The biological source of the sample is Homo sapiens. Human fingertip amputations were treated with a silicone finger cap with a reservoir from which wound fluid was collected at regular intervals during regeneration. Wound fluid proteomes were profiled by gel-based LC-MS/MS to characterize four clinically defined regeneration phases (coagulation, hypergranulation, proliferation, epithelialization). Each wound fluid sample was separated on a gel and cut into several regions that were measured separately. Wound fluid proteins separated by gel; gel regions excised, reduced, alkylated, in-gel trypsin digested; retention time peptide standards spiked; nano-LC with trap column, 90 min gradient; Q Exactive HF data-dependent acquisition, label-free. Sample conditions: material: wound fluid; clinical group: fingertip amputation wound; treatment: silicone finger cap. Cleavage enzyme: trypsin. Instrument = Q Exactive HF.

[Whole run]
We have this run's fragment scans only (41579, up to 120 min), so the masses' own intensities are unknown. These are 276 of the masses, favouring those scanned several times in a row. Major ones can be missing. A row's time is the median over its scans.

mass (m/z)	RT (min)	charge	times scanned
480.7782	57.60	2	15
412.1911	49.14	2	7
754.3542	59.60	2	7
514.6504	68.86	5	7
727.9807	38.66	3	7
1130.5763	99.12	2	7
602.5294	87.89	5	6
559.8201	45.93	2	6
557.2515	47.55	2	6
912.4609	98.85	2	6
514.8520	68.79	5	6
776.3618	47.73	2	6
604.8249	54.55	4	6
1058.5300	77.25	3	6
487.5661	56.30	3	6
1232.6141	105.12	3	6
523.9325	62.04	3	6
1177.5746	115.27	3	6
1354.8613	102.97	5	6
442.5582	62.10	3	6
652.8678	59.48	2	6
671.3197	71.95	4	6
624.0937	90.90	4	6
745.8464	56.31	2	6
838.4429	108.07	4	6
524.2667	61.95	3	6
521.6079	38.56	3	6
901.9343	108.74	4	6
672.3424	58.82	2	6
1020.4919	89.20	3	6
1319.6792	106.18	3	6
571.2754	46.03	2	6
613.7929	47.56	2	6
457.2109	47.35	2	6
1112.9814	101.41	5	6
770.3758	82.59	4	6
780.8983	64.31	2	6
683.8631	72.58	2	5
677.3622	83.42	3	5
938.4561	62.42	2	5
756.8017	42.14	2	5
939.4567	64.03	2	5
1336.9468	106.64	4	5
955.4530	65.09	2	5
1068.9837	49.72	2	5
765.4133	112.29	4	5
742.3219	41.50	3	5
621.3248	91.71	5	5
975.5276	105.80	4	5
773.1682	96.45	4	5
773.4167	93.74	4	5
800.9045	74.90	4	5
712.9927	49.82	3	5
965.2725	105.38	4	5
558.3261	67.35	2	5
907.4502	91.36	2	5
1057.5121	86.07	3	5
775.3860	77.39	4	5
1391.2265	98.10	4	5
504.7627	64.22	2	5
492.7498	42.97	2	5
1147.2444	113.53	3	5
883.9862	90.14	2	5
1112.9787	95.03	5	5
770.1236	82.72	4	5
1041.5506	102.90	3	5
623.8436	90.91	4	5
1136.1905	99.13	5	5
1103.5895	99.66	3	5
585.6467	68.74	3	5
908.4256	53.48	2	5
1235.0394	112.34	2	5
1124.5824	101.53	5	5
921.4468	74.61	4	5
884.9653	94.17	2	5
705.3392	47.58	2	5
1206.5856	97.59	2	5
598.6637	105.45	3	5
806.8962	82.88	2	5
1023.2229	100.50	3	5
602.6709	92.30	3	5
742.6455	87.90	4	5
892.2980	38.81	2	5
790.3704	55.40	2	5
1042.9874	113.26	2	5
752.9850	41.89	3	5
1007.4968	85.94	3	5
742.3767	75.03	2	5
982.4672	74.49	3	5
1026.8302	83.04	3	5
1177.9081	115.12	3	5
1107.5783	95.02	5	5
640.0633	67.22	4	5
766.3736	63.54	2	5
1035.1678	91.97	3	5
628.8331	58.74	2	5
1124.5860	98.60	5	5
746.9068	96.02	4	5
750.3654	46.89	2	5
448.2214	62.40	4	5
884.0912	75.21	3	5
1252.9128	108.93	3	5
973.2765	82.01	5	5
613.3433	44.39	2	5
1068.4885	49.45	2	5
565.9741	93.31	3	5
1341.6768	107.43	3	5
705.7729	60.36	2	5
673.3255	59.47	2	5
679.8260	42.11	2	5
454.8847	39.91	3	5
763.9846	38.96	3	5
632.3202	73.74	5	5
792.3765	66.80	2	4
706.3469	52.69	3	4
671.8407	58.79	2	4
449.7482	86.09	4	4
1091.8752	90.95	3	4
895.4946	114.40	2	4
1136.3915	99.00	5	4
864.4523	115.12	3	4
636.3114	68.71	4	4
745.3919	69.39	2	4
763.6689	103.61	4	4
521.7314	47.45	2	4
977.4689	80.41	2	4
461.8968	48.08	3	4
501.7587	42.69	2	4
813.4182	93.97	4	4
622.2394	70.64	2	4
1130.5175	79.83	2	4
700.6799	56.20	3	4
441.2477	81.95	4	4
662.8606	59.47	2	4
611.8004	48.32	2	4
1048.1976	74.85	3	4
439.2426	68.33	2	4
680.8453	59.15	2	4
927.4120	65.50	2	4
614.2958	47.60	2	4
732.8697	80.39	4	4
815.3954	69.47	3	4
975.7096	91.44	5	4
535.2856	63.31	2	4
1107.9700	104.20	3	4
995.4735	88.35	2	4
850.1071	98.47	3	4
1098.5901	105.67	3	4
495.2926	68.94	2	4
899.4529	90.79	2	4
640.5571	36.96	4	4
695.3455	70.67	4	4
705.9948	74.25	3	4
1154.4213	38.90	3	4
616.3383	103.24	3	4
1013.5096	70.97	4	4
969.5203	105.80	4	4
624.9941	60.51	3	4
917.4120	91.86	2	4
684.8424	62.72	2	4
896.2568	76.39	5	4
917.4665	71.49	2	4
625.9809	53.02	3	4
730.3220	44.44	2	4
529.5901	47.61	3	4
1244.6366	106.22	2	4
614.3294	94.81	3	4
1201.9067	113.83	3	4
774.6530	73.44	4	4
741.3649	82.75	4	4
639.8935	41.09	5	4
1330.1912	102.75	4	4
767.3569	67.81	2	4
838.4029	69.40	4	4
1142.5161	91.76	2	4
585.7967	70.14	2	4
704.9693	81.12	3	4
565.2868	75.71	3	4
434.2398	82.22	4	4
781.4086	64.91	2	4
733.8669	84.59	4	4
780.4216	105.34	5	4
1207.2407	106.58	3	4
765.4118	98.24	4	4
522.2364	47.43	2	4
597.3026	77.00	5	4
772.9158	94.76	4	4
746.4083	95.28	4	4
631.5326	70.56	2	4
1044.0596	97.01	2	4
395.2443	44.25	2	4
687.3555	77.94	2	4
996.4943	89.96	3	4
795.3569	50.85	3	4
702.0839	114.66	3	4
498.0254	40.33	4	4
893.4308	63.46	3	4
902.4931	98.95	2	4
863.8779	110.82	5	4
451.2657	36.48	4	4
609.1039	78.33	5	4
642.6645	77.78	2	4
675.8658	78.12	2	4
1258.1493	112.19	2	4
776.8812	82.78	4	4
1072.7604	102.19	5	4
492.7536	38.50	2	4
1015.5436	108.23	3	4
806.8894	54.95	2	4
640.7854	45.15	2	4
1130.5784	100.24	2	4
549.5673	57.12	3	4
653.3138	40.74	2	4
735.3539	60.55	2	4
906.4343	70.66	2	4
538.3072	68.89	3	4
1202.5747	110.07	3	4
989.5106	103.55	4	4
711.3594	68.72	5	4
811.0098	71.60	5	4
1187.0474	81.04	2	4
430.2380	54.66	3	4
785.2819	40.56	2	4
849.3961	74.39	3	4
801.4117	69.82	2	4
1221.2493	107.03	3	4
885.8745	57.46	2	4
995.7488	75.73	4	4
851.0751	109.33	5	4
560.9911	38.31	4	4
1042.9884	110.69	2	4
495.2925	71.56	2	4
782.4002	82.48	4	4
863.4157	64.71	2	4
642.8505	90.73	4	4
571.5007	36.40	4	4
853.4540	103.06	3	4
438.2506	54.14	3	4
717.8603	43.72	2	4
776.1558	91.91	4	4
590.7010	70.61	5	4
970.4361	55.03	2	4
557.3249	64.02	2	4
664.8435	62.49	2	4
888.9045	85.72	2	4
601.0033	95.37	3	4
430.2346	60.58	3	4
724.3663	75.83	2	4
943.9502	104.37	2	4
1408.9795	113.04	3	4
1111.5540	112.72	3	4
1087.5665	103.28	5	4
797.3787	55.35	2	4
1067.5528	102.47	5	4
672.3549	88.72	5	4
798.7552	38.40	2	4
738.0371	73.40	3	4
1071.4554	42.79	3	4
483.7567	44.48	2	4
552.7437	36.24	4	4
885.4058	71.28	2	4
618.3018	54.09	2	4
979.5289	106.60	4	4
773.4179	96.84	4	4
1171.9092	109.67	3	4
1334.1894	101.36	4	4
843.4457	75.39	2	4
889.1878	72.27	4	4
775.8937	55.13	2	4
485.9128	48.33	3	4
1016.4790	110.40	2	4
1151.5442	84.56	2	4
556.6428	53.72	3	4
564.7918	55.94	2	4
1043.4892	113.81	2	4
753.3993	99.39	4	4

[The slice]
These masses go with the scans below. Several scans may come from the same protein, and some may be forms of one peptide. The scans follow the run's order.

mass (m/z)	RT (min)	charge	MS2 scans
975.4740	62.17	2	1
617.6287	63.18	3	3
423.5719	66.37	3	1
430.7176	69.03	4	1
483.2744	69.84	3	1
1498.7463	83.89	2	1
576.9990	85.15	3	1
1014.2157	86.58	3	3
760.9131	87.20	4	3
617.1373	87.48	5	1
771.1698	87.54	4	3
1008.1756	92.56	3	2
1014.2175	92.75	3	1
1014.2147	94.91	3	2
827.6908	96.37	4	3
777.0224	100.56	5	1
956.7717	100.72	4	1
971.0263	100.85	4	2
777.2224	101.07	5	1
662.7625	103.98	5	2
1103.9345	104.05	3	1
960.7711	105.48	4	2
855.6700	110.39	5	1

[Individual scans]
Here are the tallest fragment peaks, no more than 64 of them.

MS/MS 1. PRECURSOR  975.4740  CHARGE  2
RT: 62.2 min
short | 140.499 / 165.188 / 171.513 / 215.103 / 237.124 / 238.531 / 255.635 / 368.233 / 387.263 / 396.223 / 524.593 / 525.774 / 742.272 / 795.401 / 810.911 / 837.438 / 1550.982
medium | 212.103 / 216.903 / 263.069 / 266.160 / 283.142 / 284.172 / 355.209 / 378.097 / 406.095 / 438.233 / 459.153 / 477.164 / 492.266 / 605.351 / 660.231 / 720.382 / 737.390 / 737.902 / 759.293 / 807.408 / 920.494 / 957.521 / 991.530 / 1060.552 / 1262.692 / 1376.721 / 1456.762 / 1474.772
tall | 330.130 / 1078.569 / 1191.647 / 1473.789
Peak labels:
mz,ion
284.172,y2
355.209,y3
492.266,y4
605.351,y5
720.382,y6
807.408,y7
920.494,y8
991.530,y9
1078.569,y10
1191.647,y11
1262.692,y12
1376.721,y13
1473.789,y14
737.390,y14++
810.911,y15++
215.103,b2
330.130,b3
477.164,b4
759.293,b7
266.160,y2-H2O
1060.552,y10-H2O
1456.762,y14-NH3
459.153,b4-H2O
742.272,b7-NH3
212.103,internal PN
263.069,internal DM(+15.99)
283.142,internal PNA
378.097,internal DDM(+15.99)
396.223,internal PNAL
Candidate: VDDM(+15.99)PNALSALSDLHAHK (0.99)
Source protein: Hemoglobin subunit alpha (HBA1, P69905) (or a close relative)

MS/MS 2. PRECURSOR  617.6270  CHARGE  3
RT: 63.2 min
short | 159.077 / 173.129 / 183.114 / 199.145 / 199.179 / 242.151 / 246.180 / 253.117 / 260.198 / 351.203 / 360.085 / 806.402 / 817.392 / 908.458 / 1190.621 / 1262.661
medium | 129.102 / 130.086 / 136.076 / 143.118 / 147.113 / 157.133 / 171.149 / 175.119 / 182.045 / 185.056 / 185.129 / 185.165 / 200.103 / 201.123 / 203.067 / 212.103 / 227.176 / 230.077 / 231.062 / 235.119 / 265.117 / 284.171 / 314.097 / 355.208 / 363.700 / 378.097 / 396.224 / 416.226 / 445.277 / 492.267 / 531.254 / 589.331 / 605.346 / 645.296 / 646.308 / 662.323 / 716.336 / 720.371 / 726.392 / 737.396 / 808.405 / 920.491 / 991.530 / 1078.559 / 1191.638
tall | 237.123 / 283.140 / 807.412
Relative to scan 1, the neutral mass is about 99.07 Da lighter. Recurring here: that scan's y5, y6, y7, y8, y9, y10, y11 and y14++. Moved by the same mass: that scan's b3 to 231.062 (b2 here), b4 to 378.097 (b3 here).
Peak labels:
mz,ion
147.113,y1
284.171,y2
355.208,y3
492.267,y4
605.346,y5
720.371,y6
807.412,y7
920.491,y8
991.530,y9
1078.559,y10
1191.638,y11
1262.661,y12
737.396,y14++
231.062,b2
378.097,b3
129.102,y1-H2O
130.086,y1-NH3
314.097,b3-CH4SO
360.085,b3-H2O
203.067,a2
283.140,internal PNA
396.224,internal PNAL
Candidate: DDM(+15.99)PNALSALSDLHAHK (0.99)
Source protein: Hemoglobin subunit alpha (HBA1, P69905) (or a close relative)

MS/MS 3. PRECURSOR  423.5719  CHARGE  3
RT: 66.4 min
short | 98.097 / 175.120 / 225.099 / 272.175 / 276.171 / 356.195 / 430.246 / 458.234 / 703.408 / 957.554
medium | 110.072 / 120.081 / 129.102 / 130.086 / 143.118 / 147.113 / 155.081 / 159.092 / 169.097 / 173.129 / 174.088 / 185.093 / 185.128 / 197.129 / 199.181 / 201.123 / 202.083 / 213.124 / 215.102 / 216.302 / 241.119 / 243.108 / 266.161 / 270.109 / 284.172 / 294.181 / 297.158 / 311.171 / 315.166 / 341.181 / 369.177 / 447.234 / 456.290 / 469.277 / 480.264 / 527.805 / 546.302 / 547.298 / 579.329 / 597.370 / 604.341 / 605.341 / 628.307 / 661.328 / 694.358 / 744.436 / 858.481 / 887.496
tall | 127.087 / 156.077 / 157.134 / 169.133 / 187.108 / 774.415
Peak labels:
mz,ion
156.077,y1
243.108,y2
356.195,y3
469.277,y4
597.370,y5
744.436,y6
858.481,y7
957.554,y8
527.805,y9++
215.102,b2
225.099,y2-H2O
187.108,a2
311.171,internal PVN
110.072,imm. H
120.081,imm. F
Candidate: VDPVNFKLLSH (0.99)
Source protein: Hemoglobin subunit alpha (HBA1, P69905) (or a close relative)

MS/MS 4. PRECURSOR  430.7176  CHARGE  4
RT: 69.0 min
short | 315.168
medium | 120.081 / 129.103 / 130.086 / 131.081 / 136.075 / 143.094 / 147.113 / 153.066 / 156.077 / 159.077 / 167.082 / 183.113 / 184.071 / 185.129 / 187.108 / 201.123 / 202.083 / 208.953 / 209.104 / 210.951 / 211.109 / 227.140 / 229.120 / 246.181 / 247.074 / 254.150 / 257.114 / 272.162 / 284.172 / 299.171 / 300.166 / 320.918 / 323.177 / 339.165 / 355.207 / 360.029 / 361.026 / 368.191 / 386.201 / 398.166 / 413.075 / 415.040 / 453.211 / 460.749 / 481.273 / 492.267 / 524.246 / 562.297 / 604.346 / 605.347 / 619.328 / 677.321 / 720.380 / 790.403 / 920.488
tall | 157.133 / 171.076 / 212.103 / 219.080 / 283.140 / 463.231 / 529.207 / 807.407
Relative to scan 2, the neutral mass is about 131.02 Da lighter. Recurring here: scan 2's y1, y2, y3, y4, y5, y6, y7 and y8. Moved by the same mass: scan 2's b3 to 247.074 (b2 here).
Peak labels:
mz,ion
147.113,y1
284.172,y2
355.207,y3
492.267,y4
605.347,y5
720.380,y6
807.407,y7
920.488,y8
460.749,y8++
247.074,b2
529.207,b5
129.103,y1-H2O
130.086,y1-NH3
219.080,a2
254.150,internal ALS-H2O
272.162,internal ALS
283.140,internal PNA
299.171,internal NAL
386.201,internal NALS
453.211,internal SDLH
Candidate: DMPNALSALSDLHAHK (0.99)
Source protein: Hemoglobin subunit alpha (HBA1, P69905) (or a close relative)

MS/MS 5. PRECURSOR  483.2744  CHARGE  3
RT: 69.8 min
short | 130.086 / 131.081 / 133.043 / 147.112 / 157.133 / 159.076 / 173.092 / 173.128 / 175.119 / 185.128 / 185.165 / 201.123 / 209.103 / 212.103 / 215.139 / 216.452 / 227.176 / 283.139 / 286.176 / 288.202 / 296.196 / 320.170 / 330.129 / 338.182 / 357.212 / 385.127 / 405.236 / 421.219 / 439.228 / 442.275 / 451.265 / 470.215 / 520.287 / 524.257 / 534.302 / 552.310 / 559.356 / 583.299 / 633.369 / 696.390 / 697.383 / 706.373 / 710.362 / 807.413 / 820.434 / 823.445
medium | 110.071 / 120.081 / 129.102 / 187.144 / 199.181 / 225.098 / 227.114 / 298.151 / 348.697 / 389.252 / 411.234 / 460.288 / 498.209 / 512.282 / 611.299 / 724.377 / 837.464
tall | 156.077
Peak labels:
mz,ion
156.077,y1
227.114,y2
298.151,y3
411.234,y4
512.282,y5
227.176,b2
451.265,b4
611.299,b5
724.377,b6
837.464,b7
209.103,y2-H2O
296.196,b3-H2O
706.373,b6-H2O
199.181,a2
583.299,a5
696.390,a6
157.133,internal LA-CO
173.128,internal LS-CO
185.128,internal LA
187.144,internal TL-CO
201.123,internal LS
215.139,internal TL
225.098,internal SH
286.176,internal TLA
320.170,internal LSH-H2O
338.182,internal LSH
357.212,internal TLAA
385.127,internal SHC(+57.02)
498.209,internal LSHC(+57.02)
110.071,imm. H
133.043,imm. C(cam)
Candidate: LLSHC(+57.02)LLVTLAAH (0.99)
Source protein: Hemoglobin subunit alpha (HBA1, P69905) (or a close relative)

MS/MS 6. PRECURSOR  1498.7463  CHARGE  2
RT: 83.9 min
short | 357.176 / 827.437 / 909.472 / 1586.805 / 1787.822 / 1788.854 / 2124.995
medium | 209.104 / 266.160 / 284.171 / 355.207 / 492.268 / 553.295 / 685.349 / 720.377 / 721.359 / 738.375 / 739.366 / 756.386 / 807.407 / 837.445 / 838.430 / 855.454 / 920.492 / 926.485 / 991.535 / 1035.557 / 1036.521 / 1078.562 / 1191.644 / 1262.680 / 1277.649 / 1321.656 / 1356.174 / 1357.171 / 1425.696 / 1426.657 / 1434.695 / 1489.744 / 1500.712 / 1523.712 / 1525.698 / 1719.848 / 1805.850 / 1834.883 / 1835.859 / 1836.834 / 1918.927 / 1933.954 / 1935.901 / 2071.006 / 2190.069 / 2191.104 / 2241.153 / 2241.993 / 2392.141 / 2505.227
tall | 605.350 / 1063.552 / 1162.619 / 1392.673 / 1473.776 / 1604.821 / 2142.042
Against scan 4, this peptide measures about 1276.64 Da heavier. Recurring here: that scan's y2, y3, y4, y5, y6, y7 and y8. Shifted by that mass: scan 4's b2 to 1523.712 (b15 here), b5 to 1805.850 (b18 here).
Peak labels:
mz,ion
284.171,y2
355.207,y3
492.268,y4
605.350,y5
720.377,y6
807.407,y7
920.492,y8
991.535,y9
1078.562,y10
1191.644,y11
1262.680,y12
1473.776,y14
1604.821,y15
1719.848,y16
1834.883,y17
1933.954,y18
2071.006,y19
2142.042,y20
1356.174,y26++
357.176,b4
685.349,b7
756.386,b8
855.454,b9
926.485,b10
1063.552,b11
1162.619,b12
1277.649,b13
1392.673,b14
1523.712,b15
1805.850,b18
1918.927,b19
2190.069,b22
2392.141,b24
2505.227,b25
1321.656,b26++
1357.171,b27++
1425.696,b28++
266.160,y2-H2O
1586.805,y15-H2O
2124.995,y20-NH3
553.295,b6-H2O
738.375,b8-H2O
739.366,b8-NH3
837.445,b9-H2O
838.430,b9-NH3
909.472,b10-NH3
1787.822,b18-H2O
1035.557,a11
1489.744,prec-H2O++
209.104,internal AH
Candidate: VADALTNAVAHVDDMPNALSALSDLHAHK (0.99)
Source protein: Hemoglobin subunit alpha (HBA1, P69905) (or a close relative)

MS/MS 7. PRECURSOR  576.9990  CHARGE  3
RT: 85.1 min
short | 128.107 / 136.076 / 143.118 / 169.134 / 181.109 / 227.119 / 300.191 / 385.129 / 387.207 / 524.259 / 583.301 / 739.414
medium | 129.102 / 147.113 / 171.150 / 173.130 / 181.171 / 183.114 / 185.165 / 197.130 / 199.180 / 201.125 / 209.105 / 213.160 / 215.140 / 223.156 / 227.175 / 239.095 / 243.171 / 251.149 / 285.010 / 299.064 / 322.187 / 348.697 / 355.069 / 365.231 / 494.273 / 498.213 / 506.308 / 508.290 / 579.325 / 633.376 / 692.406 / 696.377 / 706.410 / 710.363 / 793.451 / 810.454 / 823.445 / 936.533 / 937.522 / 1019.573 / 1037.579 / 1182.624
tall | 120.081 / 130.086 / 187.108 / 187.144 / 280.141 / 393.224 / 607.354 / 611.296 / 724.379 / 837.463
Compared with scan 5, this peptide measures about 281.17 Da heavier. Recurring here: scan 5's b2, b5, b6 and b7. Moved by the same mass: that scan's y2 to 508.290 (y5 here), y3 to 579.325 (y6 here), y4 to 692.406 (y7 here), y5 to 793.451 (y8 here).
Peak labels:
mz,ion
187.108,y2
300.191,y3
508.290,y5
579.325,y6
692.406,y7
793.451,y8
227.175,b2
611.296,b5
724.379,b6
837.463,b7
936.533,b8
1037.579,b9
1019.573,b9-H2O
199.180,a2
583.301,a5
280.141,internal AAH
322.187,internal AHL
385.129,internal SHC(+57.02)
387.207,internal C(+57.02)LL
393.224,internal LAAH
498.213,internal LSHC(+57.02)
Candidate: LLSHC(+57.02)LLVTLAAHLPA (0.99)
Source protein: Hemoglobin subunit alpha (HBA1, P69905) (or a close relative)

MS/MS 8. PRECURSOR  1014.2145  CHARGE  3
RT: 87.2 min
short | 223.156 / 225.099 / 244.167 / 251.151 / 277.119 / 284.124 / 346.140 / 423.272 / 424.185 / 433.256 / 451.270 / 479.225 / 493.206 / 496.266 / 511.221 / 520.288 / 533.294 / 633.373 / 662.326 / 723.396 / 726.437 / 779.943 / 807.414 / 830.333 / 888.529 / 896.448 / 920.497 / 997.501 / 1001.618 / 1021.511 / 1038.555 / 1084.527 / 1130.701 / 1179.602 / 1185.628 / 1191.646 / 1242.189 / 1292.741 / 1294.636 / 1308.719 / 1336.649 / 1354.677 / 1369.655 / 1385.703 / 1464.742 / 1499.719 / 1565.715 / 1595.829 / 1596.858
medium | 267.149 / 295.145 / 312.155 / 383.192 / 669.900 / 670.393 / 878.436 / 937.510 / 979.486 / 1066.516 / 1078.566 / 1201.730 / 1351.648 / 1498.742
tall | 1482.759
Peak labels:
mz,ion
533.294,y5
267.149,y5++
937.510,y9
1038.555,y10
1185.628,y11
1385.703,y13
1482.759,y14
1595.829,y15
451.270,b4
1292.741,b12
723.396,b13++
779.943,b14++
1464.742,y14-H2O
433.256,b4-H2O
423.272,a4
Candidate: LLSHC(+57.02)LLVTLAAH(+15.99)LPAEFTPAVHASLDK (0.35)
Source protein: Hemoglobin subunit alpha (HBA1, P69905) (or a close relative), if the peptide is right

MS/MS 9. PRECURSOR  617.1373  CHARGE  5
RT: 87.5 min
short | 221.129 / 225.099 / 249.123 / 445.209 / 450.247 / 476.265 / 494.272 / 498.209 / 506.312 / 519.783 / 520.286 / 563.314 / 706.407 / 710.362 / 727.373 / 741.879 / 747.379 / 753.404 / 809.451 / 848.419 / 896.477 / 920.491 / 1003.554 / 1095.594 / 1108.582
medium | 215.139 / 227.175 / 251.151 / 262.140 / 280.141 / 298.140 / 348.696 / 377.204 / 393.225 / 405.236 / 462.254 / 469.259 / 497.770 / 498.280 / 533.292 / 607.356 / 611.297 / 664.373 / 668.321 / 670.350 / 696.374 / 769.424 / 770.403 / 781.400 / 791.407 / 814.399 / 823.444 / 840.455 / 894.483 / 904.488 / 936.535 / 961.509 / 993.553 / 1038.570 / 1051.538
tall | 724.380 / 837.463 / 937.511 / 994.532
Peak labels: no assignments
Candidate: no peptide assigned

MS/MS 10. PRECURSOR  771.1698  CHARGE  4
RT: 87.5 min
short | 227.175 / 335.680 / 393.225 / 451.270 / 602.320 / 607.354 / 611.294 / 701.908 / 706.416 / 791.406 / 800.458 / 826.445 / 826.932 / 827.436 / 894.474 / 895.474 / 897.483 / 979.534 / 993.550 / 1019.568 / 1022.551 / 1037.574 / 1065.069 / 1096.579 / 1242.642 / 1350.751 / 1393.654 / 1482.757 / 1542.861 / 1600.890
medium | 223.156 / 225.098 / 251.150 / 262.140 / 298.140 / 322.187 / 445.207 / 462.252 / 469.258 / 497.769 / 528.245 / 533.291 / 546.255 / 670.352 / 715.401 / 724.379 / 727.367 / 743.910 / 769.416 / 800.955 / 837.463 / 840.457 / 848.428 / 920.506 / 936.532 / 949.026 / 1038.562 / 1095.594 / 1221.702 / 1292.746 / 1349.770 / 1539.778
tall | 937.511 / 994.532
Peak labels:
mz,ion
262.140,y2
462.252,y4
533.291,y5
670.352,y6
335.680,y6++
769.416,y7
840.457,y8
937.511,y9
469.258,y9++
1038.562,y10
1539.778,y14
826.932,y15++
895.474,y16++
227.175,b2
451.270,b4
611.294,b5
724.379,b6
837.463,b7
936.532,b8
1037.574,b9
1221.702,b11
1292.746,b12
715.401,b13++
1542.861,b14
949.026,b17++
1022.551,b18++
1065.069,y20-NH3++
1019.568,b9-H2O
223.156,internal HL-CO
225.098,internal SH
251.150,internal HL
322.187,internal AHL
393.225,internal LAAH
827.436,y15++ iso1
Candidate: LLSHC(+57.02)LLVTLAAHLPAE(+57.02)FTPAVHASLDK (0.30) or LLSHC(+57.02)LLVTLAAH(+57.02)LPAEFTPAVHASLDK (0.25) or LLSHC(+57.02)LLVTLAAHLPAEFTPAVH(+57.02)ASLDK (0.05)
Source protein: Hemoglobin subunit alpha (HBA1, P69905) (or a close relative), if the peptide is right

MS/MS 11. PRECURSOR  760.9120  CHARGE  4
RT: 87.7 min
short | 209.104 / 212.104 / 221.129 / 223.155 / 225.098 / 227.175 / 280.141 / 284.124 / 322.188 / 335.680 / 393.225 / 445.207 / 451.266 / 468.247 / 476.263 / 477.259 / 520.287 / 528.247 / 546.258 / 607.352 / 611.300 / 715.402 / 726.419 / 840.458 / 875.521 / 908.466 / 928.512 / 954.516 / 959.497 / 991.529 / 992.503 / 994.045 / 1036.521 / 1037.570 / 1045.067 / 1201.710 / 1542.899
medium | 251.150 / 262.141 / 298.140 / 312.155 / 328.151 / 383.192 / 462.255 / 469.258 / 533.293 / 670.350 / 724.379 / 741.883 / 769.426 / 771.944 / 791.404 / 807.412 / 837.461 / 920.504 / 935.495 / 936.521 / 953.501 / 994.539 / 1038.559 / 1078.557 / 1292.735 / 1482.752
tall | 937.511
Against scan 7, this peptide measures about 1311.64 Da heavier. Recurring here: scan 7's b2, b5, b6, b7, b8 and b9.
Peak labels:
mz,ion
262.141,y2
462.255,y4
533.293,y5
670.350,y6
335.680,y6++
769.426,y7
840.458,y8
937.511,y9
469.258,y9++
1038.559,y10
1482.752,y14
741.883,y14++
227.175,b2
451.266,b4
611.300,b5
724.379,b6
837.461,b7
936.521,b8
1037.570,b9
1292.735,b12
520.287,b14+++
928.512,b17++
209.104,internal HA
225.098,internal SH
298.140,internal PAE
445.207,internal PAEF
476.263,internal PAVHA
546.258,internal PAEFT
Candidate: LLSHC(+57.02)LLVTLAAH(+15.99)LPAEFTPAVHASLDK (0.55) or LLSHC(+57.02)LLVTLAAHLP(+15.99)AEFTPAVHASLDK (0.10)
Source protein: Hemoglobin subunit alpha (HBA1, P69905) (or a close relative), if the peptide is right

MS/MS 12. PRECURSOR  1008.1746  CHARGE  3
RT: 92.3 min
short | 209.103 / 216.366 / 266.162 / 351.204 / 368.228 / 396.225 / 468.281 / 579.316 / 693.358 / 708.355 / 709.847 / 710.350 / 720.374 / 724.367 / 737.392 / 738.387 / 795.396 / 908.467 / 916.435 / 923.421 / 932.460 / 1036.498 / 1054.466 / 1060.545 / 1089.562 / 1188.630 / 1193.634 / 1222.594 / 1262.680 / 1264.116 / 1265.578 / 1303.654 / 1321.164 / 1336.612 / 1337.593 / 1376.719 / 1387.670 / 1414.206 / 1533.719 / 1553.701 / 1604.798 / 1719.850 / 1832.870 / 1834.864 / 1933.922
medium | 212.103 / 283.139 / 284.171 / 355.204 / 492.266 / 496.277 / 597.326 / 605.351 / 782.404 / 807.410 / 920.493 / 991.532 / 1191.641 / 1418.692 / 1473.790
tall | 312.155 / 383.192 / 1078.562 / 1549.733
Relative to scan 6, this peptide measures about 26.02 Da heavier. Shared peaks include scan 6's y10, y11, y12, y14, y15, y16, y17 and y18. Moved by the same mass: scan 6's b4 to 383.192, b8 to 782.404, b11 to 1089.562, b12 to 1188.630, b13 to 1303.654.
Peak labels:
mz,ion
284.171,y2
355.204,y3
492.266,y4
605.351,y5
720.374,y6
807.410,y7
920.493,y8
991.532,y9
1078.562,y10
1191.641,y11
1262.680,y12
1376.719,y13
1473.790,y14
737.392,y14++
1604.798,y15
1719.850,y16
1834.864,y17
1933.922,y18
1264.116,y24++
312.155,b3
383.192,b4
496.277,b5
597.326,b6
782.404,b8
1089.562,b11
1188.630,b12
1303.654,b13
1418.692,b14
709.847,b14++
1549.733,b15
916.435,b18++
266.162,y2-H2O
1060.545,y10-H2O
579.316,b6-H2O
693.358,b7-H2O
468.281,a5
209.103,internal AH
212.103,internal PN
283.139,internal PNA
396.225,internal PNAL
710.350,b14++ iso1
Candidate: (+26.02)-VADALTNAVAHVDDMPNALSALSDLHAHK (0.90)
Source protein: Hemoglobin subunit alpha (HBA1, P69905) (or a close relative)

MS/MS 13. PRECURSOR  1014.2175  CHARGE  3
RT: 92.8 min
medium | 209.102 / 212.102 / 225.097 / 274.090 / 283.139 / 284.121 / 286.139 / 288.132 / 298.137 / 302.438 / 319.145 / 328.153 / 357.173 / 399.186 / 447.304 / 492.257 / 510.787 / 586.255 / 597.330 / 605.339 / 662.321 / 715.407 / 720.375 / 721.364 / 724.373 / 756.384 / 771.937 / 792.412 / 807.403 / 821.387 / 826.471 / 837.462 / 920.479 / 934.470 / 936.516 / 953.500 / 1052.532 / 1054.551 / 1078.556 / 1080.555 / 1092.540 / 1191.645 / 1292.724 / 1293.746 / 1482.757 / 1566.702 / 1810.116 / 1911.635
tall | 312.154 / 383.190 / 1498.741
Peak labels:
mz,ion
953.500,y9
1054.551,y10
1498.741,y14
724.373,b6
837.462,b7
936.516,b8
1292.724,b12
715.407,b13++
771.937,b14++
298.137,internal PAE
Candidate: LLSHC(+57.02)LLVTLAAHLPAEFTPAVH(+15.99)ASLDK (0.25) or LLSHC(+57.02)LLVTLAAHLPAEFTP(+15.99)AVHASLDK (0.10)
Source protein: Hemoglobin subunit alpha (HBA1, P69905) (or a close relative), if the peptide is right

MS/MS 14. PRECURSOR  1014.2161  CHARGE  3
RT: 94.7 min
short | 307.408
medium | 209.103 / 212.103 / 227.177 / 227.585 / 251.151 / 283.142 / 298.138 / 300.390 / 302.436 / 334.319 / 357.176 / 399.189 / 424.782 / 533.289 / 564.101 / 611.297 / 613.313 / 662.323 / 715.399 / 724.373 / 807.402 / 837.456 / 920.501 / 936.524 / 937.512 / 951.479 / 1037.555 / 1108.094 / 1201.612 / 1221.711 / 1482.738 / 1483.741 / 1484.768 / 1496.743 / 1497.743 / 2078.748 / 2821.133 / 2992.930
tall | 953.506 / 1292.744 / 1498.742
Peak labels:
mz,ion
533.289,y5
953.506,y9
1201.612,y11
1498.742,y14
227.177,b2
611.297,b5
724.373,b6
837.456,b7
936.524,b8
1037.555,b9
1221.711,b11
1292.744,b12
715.399,b13++
920.501,b17++
209.103,internal AH
298.138,internal PAE
Candidate: LLSHC(+57.02)LLVTLAAHLPAEFTPAVH(+15.99)ASLDK (0.25) or LLSHC(+57.02)LLVTLAAHLPAEFTP(+15.99)AVHASLDK (0.10)
Source protein: Hemoglobin subunit alpha (HBA1, P69905) (or a close relative), if the peptide is right

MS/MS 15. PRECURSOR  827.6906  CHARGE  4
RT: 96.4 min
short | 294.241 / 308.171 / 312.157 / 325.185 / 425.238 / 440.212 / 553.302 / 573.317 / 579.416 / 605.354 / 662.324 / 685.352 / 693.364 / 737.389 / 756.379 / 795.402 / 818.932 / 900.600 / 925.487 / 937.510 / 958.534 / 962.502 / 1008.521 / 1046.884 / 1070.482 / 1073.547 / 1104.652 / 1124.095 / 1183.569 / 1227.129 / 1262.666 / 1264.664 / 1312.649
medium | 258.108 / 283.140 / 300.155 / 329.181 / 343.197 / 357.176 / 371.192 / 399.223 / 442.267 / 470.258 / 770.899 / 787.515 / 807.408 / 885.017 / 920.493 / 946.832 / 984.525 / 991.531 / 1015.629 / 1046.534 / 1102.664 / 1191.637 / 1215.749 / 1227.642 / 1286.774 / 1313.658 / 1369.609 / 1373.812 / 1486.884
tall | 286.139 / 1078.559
Peak labels:
mz,ion
958.534,y17++
1073.547,y19++
1191.637,y21++
1227.129,y22++
946.832,y26+++
984.525,y27+++
1046.534,y29+++
286.139,b3
357.176,b4
470.258,b5
685.352,b7
756.379,b8
553.302,b6-H2O
1312.649,b26-H2O++
329.181,a4
442.267,a5
258.108,internal ADA
283.140,internal PNA
300.155,internal DAL
308.171,internal VAH
343.197,internal ALSA
371.192,internal ADAL
Candidate: VADALTNAVAHVDDMPNALSALSDLHAHK(+42.05)LR (0.30)
Source protein: Hemoglobin subunit alpha (HBA1, P69905) (or a close relative), if the peptide is right

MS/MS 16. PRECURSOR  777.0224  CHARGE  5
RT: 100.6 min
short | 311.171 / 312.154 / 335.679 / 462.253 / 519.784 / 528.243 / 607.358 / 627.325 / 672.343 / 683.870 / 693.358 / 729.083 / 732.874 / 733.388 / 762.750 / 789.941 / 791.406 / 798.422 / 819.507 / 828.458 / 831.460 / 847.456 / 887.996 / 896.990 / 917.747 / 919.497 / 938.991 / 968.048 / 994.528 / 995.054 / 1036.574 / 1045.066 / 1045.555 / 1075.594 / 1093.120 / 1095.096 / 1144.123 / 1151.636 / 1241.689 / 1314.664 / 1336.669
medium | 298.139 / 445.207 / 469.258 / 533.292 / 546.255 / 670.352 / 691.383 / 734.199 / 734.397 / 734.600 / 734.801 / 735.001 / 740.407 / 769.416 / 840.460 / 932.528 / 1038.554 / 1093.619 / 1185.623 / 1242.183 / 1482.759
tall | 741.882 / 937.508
Peak labels:
mz,ion
462.253,y4
533.292,y5
670.352,y6
335.679,y6++
769.416,y7
840.460,y8
937.508,y9
469.258,y9++
1038.554,y10
519.784,y10++
1185.623,y11
1314.664,y12
693.358,y13++
1482.759,y14
741.882,y14++
798.422,y15++
994.528,y19++
734.199,y33^5
312.154,b3
847.456,b14++
896.990,b15++
762.750,b20+++
919.497,y9-H2O
732.874,y14-H2O++
995.054,b17-H2O++
298.139,internal PAE
311.171,internal PVN
445.207,internal PAEF
546.255,internal PAEFT
734.397,y33^5 iso1
734.600,y33^5 iso2
734.801,y33^5 iso3
Candidate: VDPVNFK(+57.02)LLSHC(+57.02)LLVTLAAHLPAEFTPAVHASLDK (0.35) or VDPVNFKLLSH(+57.02)C(+57.02)LLVTLAAHLPAEFTPAVHASLDK (0.30)
Source protein: Hemoglobin subunit alpha (HBA1, P69905) (or a close relative), if the peptide is right

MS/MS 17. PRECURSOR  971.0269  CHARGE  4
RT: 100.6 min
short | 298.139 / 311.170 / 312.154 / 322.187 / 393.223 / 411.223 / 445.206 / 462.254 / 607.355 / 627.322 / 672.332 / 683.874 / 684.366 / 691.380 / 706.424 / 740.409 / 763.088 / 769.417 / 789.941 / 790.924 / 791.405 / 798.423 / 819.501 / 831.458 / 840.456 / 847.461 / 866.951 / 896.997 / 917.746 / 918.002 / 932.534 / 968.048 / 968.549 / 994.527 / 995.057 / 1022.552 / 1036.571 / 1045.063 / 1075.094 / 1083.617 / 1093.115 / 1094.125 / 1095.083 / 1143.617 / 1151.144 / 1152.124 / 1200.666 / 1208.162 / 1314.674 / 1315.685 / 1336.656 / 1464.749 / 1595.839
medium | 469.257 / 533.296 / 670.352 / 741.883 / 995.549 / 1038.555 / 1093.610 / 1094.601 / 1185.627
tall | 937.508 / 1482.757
Peak labels:
mz,ion
462.254,y4
533.296,y5
670.352,y6
769.417,y7
840.456,y8
937.508,y9
469.257,y9++
1038.555,y10
1185.627,y11
1314.674,y12
1482.757,y14
741.883,y14++
1595.839,y15
798.423,y15++
866.951,y16++
994.527,y19++
1045.063,y20++
1094.601,y21++
1151.144,y22++
312.154,b3
411.223,b4
672.332,b6
1083.617,b9
790.924,b13++
847.461,b14++
896.997,b15++
1075.094,b19++
1143.617,b20++
1464.749,y14-H2O
995.057,b17-H2O++
995.549,b17-NH3++
298.139,internal PAE
311.170,internal PVN
322.187,internal AHL
393.223,internal LAAH
445.206,internal PAEF
1315.685,y12 iso1
Candidate: VDPVNFK(+57.02)LLSHC(+57.02)LLVTLAAHLPAEFTPAVHASLDK (0.65) or VDPVNFKLLSH(+57.02)C(+57.02)LLVTLAAHLPAEFTPAVHASLDK (0.05)
Source protein: Hemoglobin subunit alpha (HBA1, P69905) (or a close relative), if the peptide is right

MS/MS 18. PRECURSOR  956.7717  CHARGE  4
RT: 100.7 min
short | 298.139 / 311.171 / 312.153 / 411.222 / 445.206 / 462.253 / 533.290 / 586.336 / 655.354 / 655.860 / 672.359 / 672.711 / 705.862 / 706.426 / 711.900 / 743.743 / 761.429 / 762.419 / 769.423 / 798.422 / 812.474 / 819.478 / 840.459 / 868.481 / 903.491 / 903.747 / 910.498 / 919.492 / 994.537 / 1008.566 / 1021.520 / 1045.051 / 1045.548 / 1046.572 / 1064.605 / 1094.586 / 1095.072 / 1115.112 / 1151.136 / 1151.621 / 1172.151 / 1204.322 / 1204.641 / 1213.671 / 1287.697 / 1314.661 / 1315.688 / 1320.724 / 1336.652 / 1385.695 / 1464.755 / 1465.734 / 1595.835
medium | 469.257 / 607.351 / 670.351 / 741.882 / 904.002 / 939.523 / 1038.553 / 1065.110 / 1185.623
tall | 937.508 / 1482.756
Peak labels:
mz,ion
462.253,y4
533.290,y5
670.351,y6
769.423,y7
840.459,y8
937.508,y9
469.257,y9++
1038.553,y10
1185.623,y11
1314.661,y12
1385.695,y13
1482.756,y14
741.882,y14++
1595.835,y15
798.422,y15++
994.537,y19++
1045.051,y20++
1094.586,y21++
1151.136,y22++
1287.697,y24++
312.153,b3
411.222,b4
705.862,b12++
868.481,b15++
1046.572,b19++
1115.112,b20++
743.743,b20+++
919.492,y9-H2O
1021.520,y10-NH3
1464.755,y14-H2O
1465.734,y14-NH3
910.498,b16-NH3++
298.139,internal PAE
311.171,internal PVN
445.206,internal PAEF
586.336,internal PVNFK
1045.548,y20++ iso1
Candidate: VDPVNFKLLSHC(+57.02)LLVTLAAHLPAEFTPAVHASLDK (0.99)
Source protein: Hemoglobin subunit alpha (HBA1, P69905) (or a close relative)

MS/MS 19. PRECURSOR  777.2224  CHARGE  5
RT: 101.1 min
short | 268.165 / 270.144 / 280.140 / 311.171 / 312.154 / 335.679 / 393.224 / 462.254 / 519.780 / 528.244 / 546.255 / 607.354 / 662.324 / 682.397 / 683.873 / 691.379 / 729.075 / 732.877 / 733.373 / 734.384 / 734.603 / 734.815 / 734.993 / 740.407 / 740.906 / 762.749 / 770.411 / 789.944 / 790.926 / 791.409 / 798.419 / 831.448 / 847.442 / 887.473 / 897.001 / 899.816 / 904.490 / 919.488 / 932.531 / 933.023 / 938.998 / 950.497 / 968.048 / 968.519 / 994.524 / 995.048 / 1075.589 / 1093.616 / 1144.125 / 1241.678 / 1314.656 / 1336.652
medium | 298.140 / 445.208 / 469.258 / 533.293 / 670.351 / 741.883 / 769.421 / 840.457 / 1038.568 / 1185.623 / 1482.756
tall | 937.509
Peak labels:
mz,ion
462.254,y4
533.293,y5
670.351,y6
335.679,y6++
769.421,y7
840.457,y8
937.509,y9
469.258,y9++
1038.568,y10
519.780,y10++
1185.623,y11
1314.656,y12
1482.756,y14
741.883,y14++
798.419,y15++
994.524,y19++
904.490,y25+++
312.154,b3
791.409,b13++
1075.589,b19++
1144.125,b20++
899.816,b24+++
919.488,y9-H2O
732.877,y14-H2O++
733.373,y14-NH3++
938.998,b16-H2O++
268.165,internal PAV
270.144,internal TPA
280.140,internal AAH
298.140,internal PAE
311.171,internal PVN
393.224,internal LAAH
445.208,internal PAEF
546.255,internal PAEFT
Candidate: VDPVNFK(+58.01)LLSHC(+57.02)LLVTLAAHLPAEFTPAVHASLDK (0.35)
Source protein: Hemoglobin subunit alpha (HBA1, P69905) (or a close relative), if the peptide is right

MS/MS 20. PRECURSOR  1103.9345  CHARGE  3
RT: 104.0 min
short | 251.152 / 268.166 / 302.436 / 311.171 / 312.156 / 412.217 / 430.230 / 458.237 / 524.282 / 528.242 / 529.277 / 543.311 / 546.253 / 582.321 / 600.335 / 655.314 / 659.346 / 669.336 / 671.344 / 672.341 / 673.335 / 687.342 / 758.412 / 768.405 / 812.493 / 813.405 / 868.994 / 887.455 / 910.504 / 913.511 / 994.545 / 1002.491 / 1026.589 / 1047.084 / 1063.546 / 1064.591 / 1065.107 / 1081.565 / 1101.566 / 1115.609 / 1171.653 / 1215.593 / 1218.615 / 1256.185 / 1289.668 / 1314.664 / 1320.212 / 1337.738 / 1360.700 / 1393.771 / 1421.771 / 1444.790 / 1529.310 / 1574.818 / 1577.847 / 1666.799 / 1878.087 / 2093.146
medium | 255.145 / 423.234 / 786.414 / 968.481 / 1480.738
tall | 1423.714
Against scan 18, the neutral mass is about 514.28 Da lighter. The peaks in common include that scan's b3. Moved by the same mass: scan 18's y7 to 255.145 (y2 here), y9 to 423.234 (y4 here), y10 to 524.282 (y5 here), y11 to 671.344 (y6 here), y14 to 968.481 (y9 here).
Peak labels:
mz,ion
255.145,y2
423.234,y4
524.282,y5
671.344,y6
968.481,y9
1081.565,y10
1218.615,y11
1289.668,y12
1360.700,y13
1574.818,y15
312.156,b3
672.341,b6
913.511,b8
1026.589,b9
1171.653,b21++
1320.212,b24++
1393.771,b25++
1577.847,b29++
1063.546,y10-H2O
655.314,b6-NH3
910.504,b16-NH3++
268.166,internal PAV
311.171,internal PVN
458.237,internal PVNF
546.253,internal PAEFT
Candidate: VDPVNFKLLSHC(+57.02)LLVTLAAHLPAEFTPAVH (0.99)
Source protein: Hemoglobin subunit alpha (HBA1, P69905) (or a close relative)

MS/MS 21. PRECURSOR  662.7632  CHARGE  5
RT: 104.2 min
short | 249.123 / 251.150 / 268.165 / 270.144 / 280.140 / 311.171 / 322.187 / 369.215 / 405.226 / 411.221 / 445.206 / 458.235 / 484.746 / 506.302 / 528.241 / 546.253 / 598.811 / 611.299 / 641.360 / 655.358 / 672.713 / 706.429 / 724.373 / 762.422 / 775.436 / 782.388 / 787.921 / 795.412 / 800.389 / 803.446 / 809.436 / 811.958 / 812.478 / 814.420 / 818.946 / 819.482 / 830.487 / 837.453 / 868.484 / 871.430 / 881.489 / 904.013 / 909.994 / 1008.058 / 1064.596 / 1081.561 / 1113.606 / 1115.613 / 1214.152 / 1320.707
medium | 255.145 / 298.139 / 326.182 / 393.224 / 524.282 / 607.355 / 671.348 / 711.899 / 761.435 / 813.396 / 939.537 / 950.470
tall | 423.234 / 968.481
The same neutral mass as scan 20, at another charge and at about the same time. Recurring here: scan 20's y2, y4, y5, y6, y9 and y10.
Peak labels:
mz,ion
255.145,y2
326.182,y3
423.234,y4
524.282,y5
671.348,y6
800.389,y7
871.430,y8
968.481,y9
484.746,y9++
1081.561,y10
787.921,y15++
837.453,y16++
411.221,b4
818.946,b14++
868.484,b15++
405.226,y4-H2O
782.388,y7-H2O
950.470,y9-H2O
909.994,b16-H2O++
249.123,internal FT
251.150,internal HL
268.165,internal PAV
270.144,internal TPA
280.140,internal AAH
298.139,internal PAE
311.171,internal PVN
322.187,internal AHL
369.215,internal TPAV
393.224,internal LAAH
445.206,internal PAEF
458.235,internal PVNF
546.253,internal PAEFT
Candidate: VDPVNFKLLSHC(+57.02)LLVTLAAHLPAEFTPAVH (0.90)
Source protein: Hemoglobin subunit alpha (HBA1, P69905) (or a close relative)

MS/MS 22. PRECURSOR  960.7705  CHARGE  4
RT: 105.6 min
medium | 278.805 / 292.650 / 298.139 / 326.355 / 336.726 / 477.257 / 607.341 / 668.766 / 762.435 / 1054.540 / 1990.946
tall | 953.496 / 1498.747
Peak labels:
mz,ion
953.496,y9
477.257,y9++
1054.540,y10
1498.747,y14
298.139,internal PAE
Candidate: VDPVNFKLLSHC(+57.02)LLVTLAAHLPAEFTPAVH(+15.99)ASLDK (0.25) or VDPVNFKLLSHC(+57.02)LLVTLAAHLPAEFTP(+15.99)AVHASLDK (0.10)
Source protein: Hemoglobin subunit alpha (HBA1, P69905) (or a close relative), if the peptide is right

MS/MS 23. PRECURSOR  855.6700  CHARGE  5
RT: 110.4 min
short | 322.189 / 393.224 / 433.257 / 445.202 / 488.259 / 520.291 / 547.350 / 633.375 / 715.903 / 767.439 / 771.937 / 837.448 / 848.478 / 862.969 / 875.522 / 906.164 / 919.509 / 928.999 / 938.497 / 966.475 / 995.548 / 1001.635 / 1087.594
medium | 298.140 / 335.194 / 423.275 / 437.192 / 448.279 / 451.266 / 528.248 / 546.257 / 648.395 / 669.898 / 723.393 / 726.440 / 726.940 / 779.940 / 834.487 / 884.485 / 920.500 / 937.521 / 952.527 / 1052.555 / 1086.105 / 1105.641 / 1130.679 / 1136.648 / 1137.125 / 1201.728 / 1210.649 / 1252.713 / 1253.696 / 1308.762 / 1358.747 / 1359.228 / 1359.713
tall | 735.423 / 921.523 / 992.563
Peak labels:
mz,ion
335.194,y3
448.279,y4
547.350,y5
648.395,y6
735.423,y7
834.487,y8
921.523,y9
992.563,y10
1105.641,y11
1252.713,y12
848.478,y16++
952.527,y18++
1086.105,y21++
1136.648,y22++
1358.747,y26++
906.164,y26+++
451.266,b4
723.393,b13++
779.940,b14++
520.291,b14+++
1052.555,b19++
433.257,b4-H2O
919.509,b17-H2O++
298.140,internal PAE
546.257,internal PAEFT
Candidate: LLSHC(+57.02)LLVTLAAH(+15.99)LPAEFTPAVHASLDKFLASVSTVLTSK (0.30)
Source protein: Hemoglobin subunit alpha (HBA1, P69905) (or a close relative), if the peptide is right

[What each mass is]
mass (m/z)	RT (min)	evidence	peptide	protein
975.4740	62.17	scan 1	VDDM(+15.99)PNALSALSDLHAHK	HBA1 (or a close relative)
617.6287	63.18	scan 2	DDM(+15.99)PNALSALSDLHAHK	HBA1 (or a close relative)
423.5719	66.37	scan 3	VDPVNFKLLSH	HBA1 (or a close relative)
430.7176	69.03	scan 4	DMPNALSALSDLHAHK	HBA1 (or a close relative)
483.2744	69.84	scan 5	LLSHC(+57.02)LLVTLAAH	HBA1 (or a close relative)
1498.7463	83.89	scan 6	VADALTNAVAHVDDMPNALSALSDLHAHK	HBA1 (or a close relative)
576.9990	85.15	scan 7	LLSHC(+57.02)LLVTLAAHLPA	HBA1 (or a close relative)
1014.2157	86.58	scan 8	LLSHC(+57.02)LLVTLAAH(+15.99)LPAEFTPAVHASLDK (only a guess)	HBA1 (or a close relative), if the peptide is right
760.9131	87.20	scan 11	LLSHC(+57.02)LLVTLAAH(+15.99)LPAEFTPAVHASLDK (uncertain)	HBA1 (or a close relative), if the peptide is right
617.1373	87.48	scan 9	unknown	-
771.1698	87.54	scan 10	LLSHC(+57.02)LLVTLAAHLPAE(+57.02)FTPAVHASLDK (only a guess)	HBA1 (or a close relative), if the peptide is right
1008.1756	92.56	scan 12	(+26.02)-VADALTNAVAHVDDMPNALSALSDLHAHK	HBA1 (or a close relative)
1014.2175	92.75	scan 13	LLSHC(+57.02)LLVTLAAHLPAEFTPAVH(+15.99)ASLDK (only a guess)	HBA1 (or a close relative), if the peptide is right
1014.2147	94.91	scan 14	LLSHC(+57.02)LLVTLAAHLPAEFTPAVH(+15.99)ASLDK (only a guess)	HBA1 (or a close relative), if the peptide is right
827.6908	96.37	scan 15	VADALTNAVAHVDDMPNALSALSDLHAHK(+42.05)LR (only a guess)	HBA1 (or a close relative), if the peptide is right
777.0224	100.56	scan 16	VDPVNFK(+57.02)LLSHC(+57.02)LLVTLAAHLPAEFTPAVHASLDK (only a guess)	HBA1 (or a close relative), if the peptide is right
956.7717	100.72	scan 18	VDPVNFKLLSHC(+57.02)LLVTLAAHLPAEFTPAVHASLDK	HBA1 (or a close relative)
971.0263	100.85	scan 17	VDPVNFK(+57.02)LLSHC(+57.02)LLVTLAAHLPAEFTPAVHASLDK (uncertain)	HBA1 (or a close relative), if the peptide is right
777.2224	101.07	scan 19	VDPVNFK(+58.01)LLSHC(+57.02)LLVTLAAHLPAEFTPAVHASLDK (only a guess)	HBA1 (or a close relative), if the peptide is right
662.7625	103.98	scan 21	VDPVNFKLLSHC(+57.02)LLVTLAAHLPAEFTPAVH	HBA1 (or a close relative)
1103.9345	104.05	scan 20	VDPVNFKLLSHC(+57.02)LLVTLAAHLPAEFTPAVH	HBA1 (or a close relative)
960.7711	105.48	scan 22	VDPVNFKLLSHC(+57.02)LLVTLAAHLPAEFTPAVH(+15.99)ASLDK (only a guess)	HBA1 (or a close relative), if the peptide is right
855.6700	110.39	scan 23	LLSHC(+57.02)LLVTLAAH(+15.99)LPAEFTPAVHASLDKFLASVSTVLTSK (only a guess)	HBA1 (or a close relative), if the peptide is right

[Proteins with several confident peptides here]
- Scans 1, 2, 3, 4, 5, 6, 7, 12, 18, 20 and 21: 9 peptides of Hemoglobin subunit alpha (HBA1, P69905). These scans cover residues 63-91 and 94-128 of its 142 residues. 1 of the peptides could also come from a close relative. Scans 8, 10, 11, 13, 14, 15, 16, 17, 19, 22 and 23 may belong here too.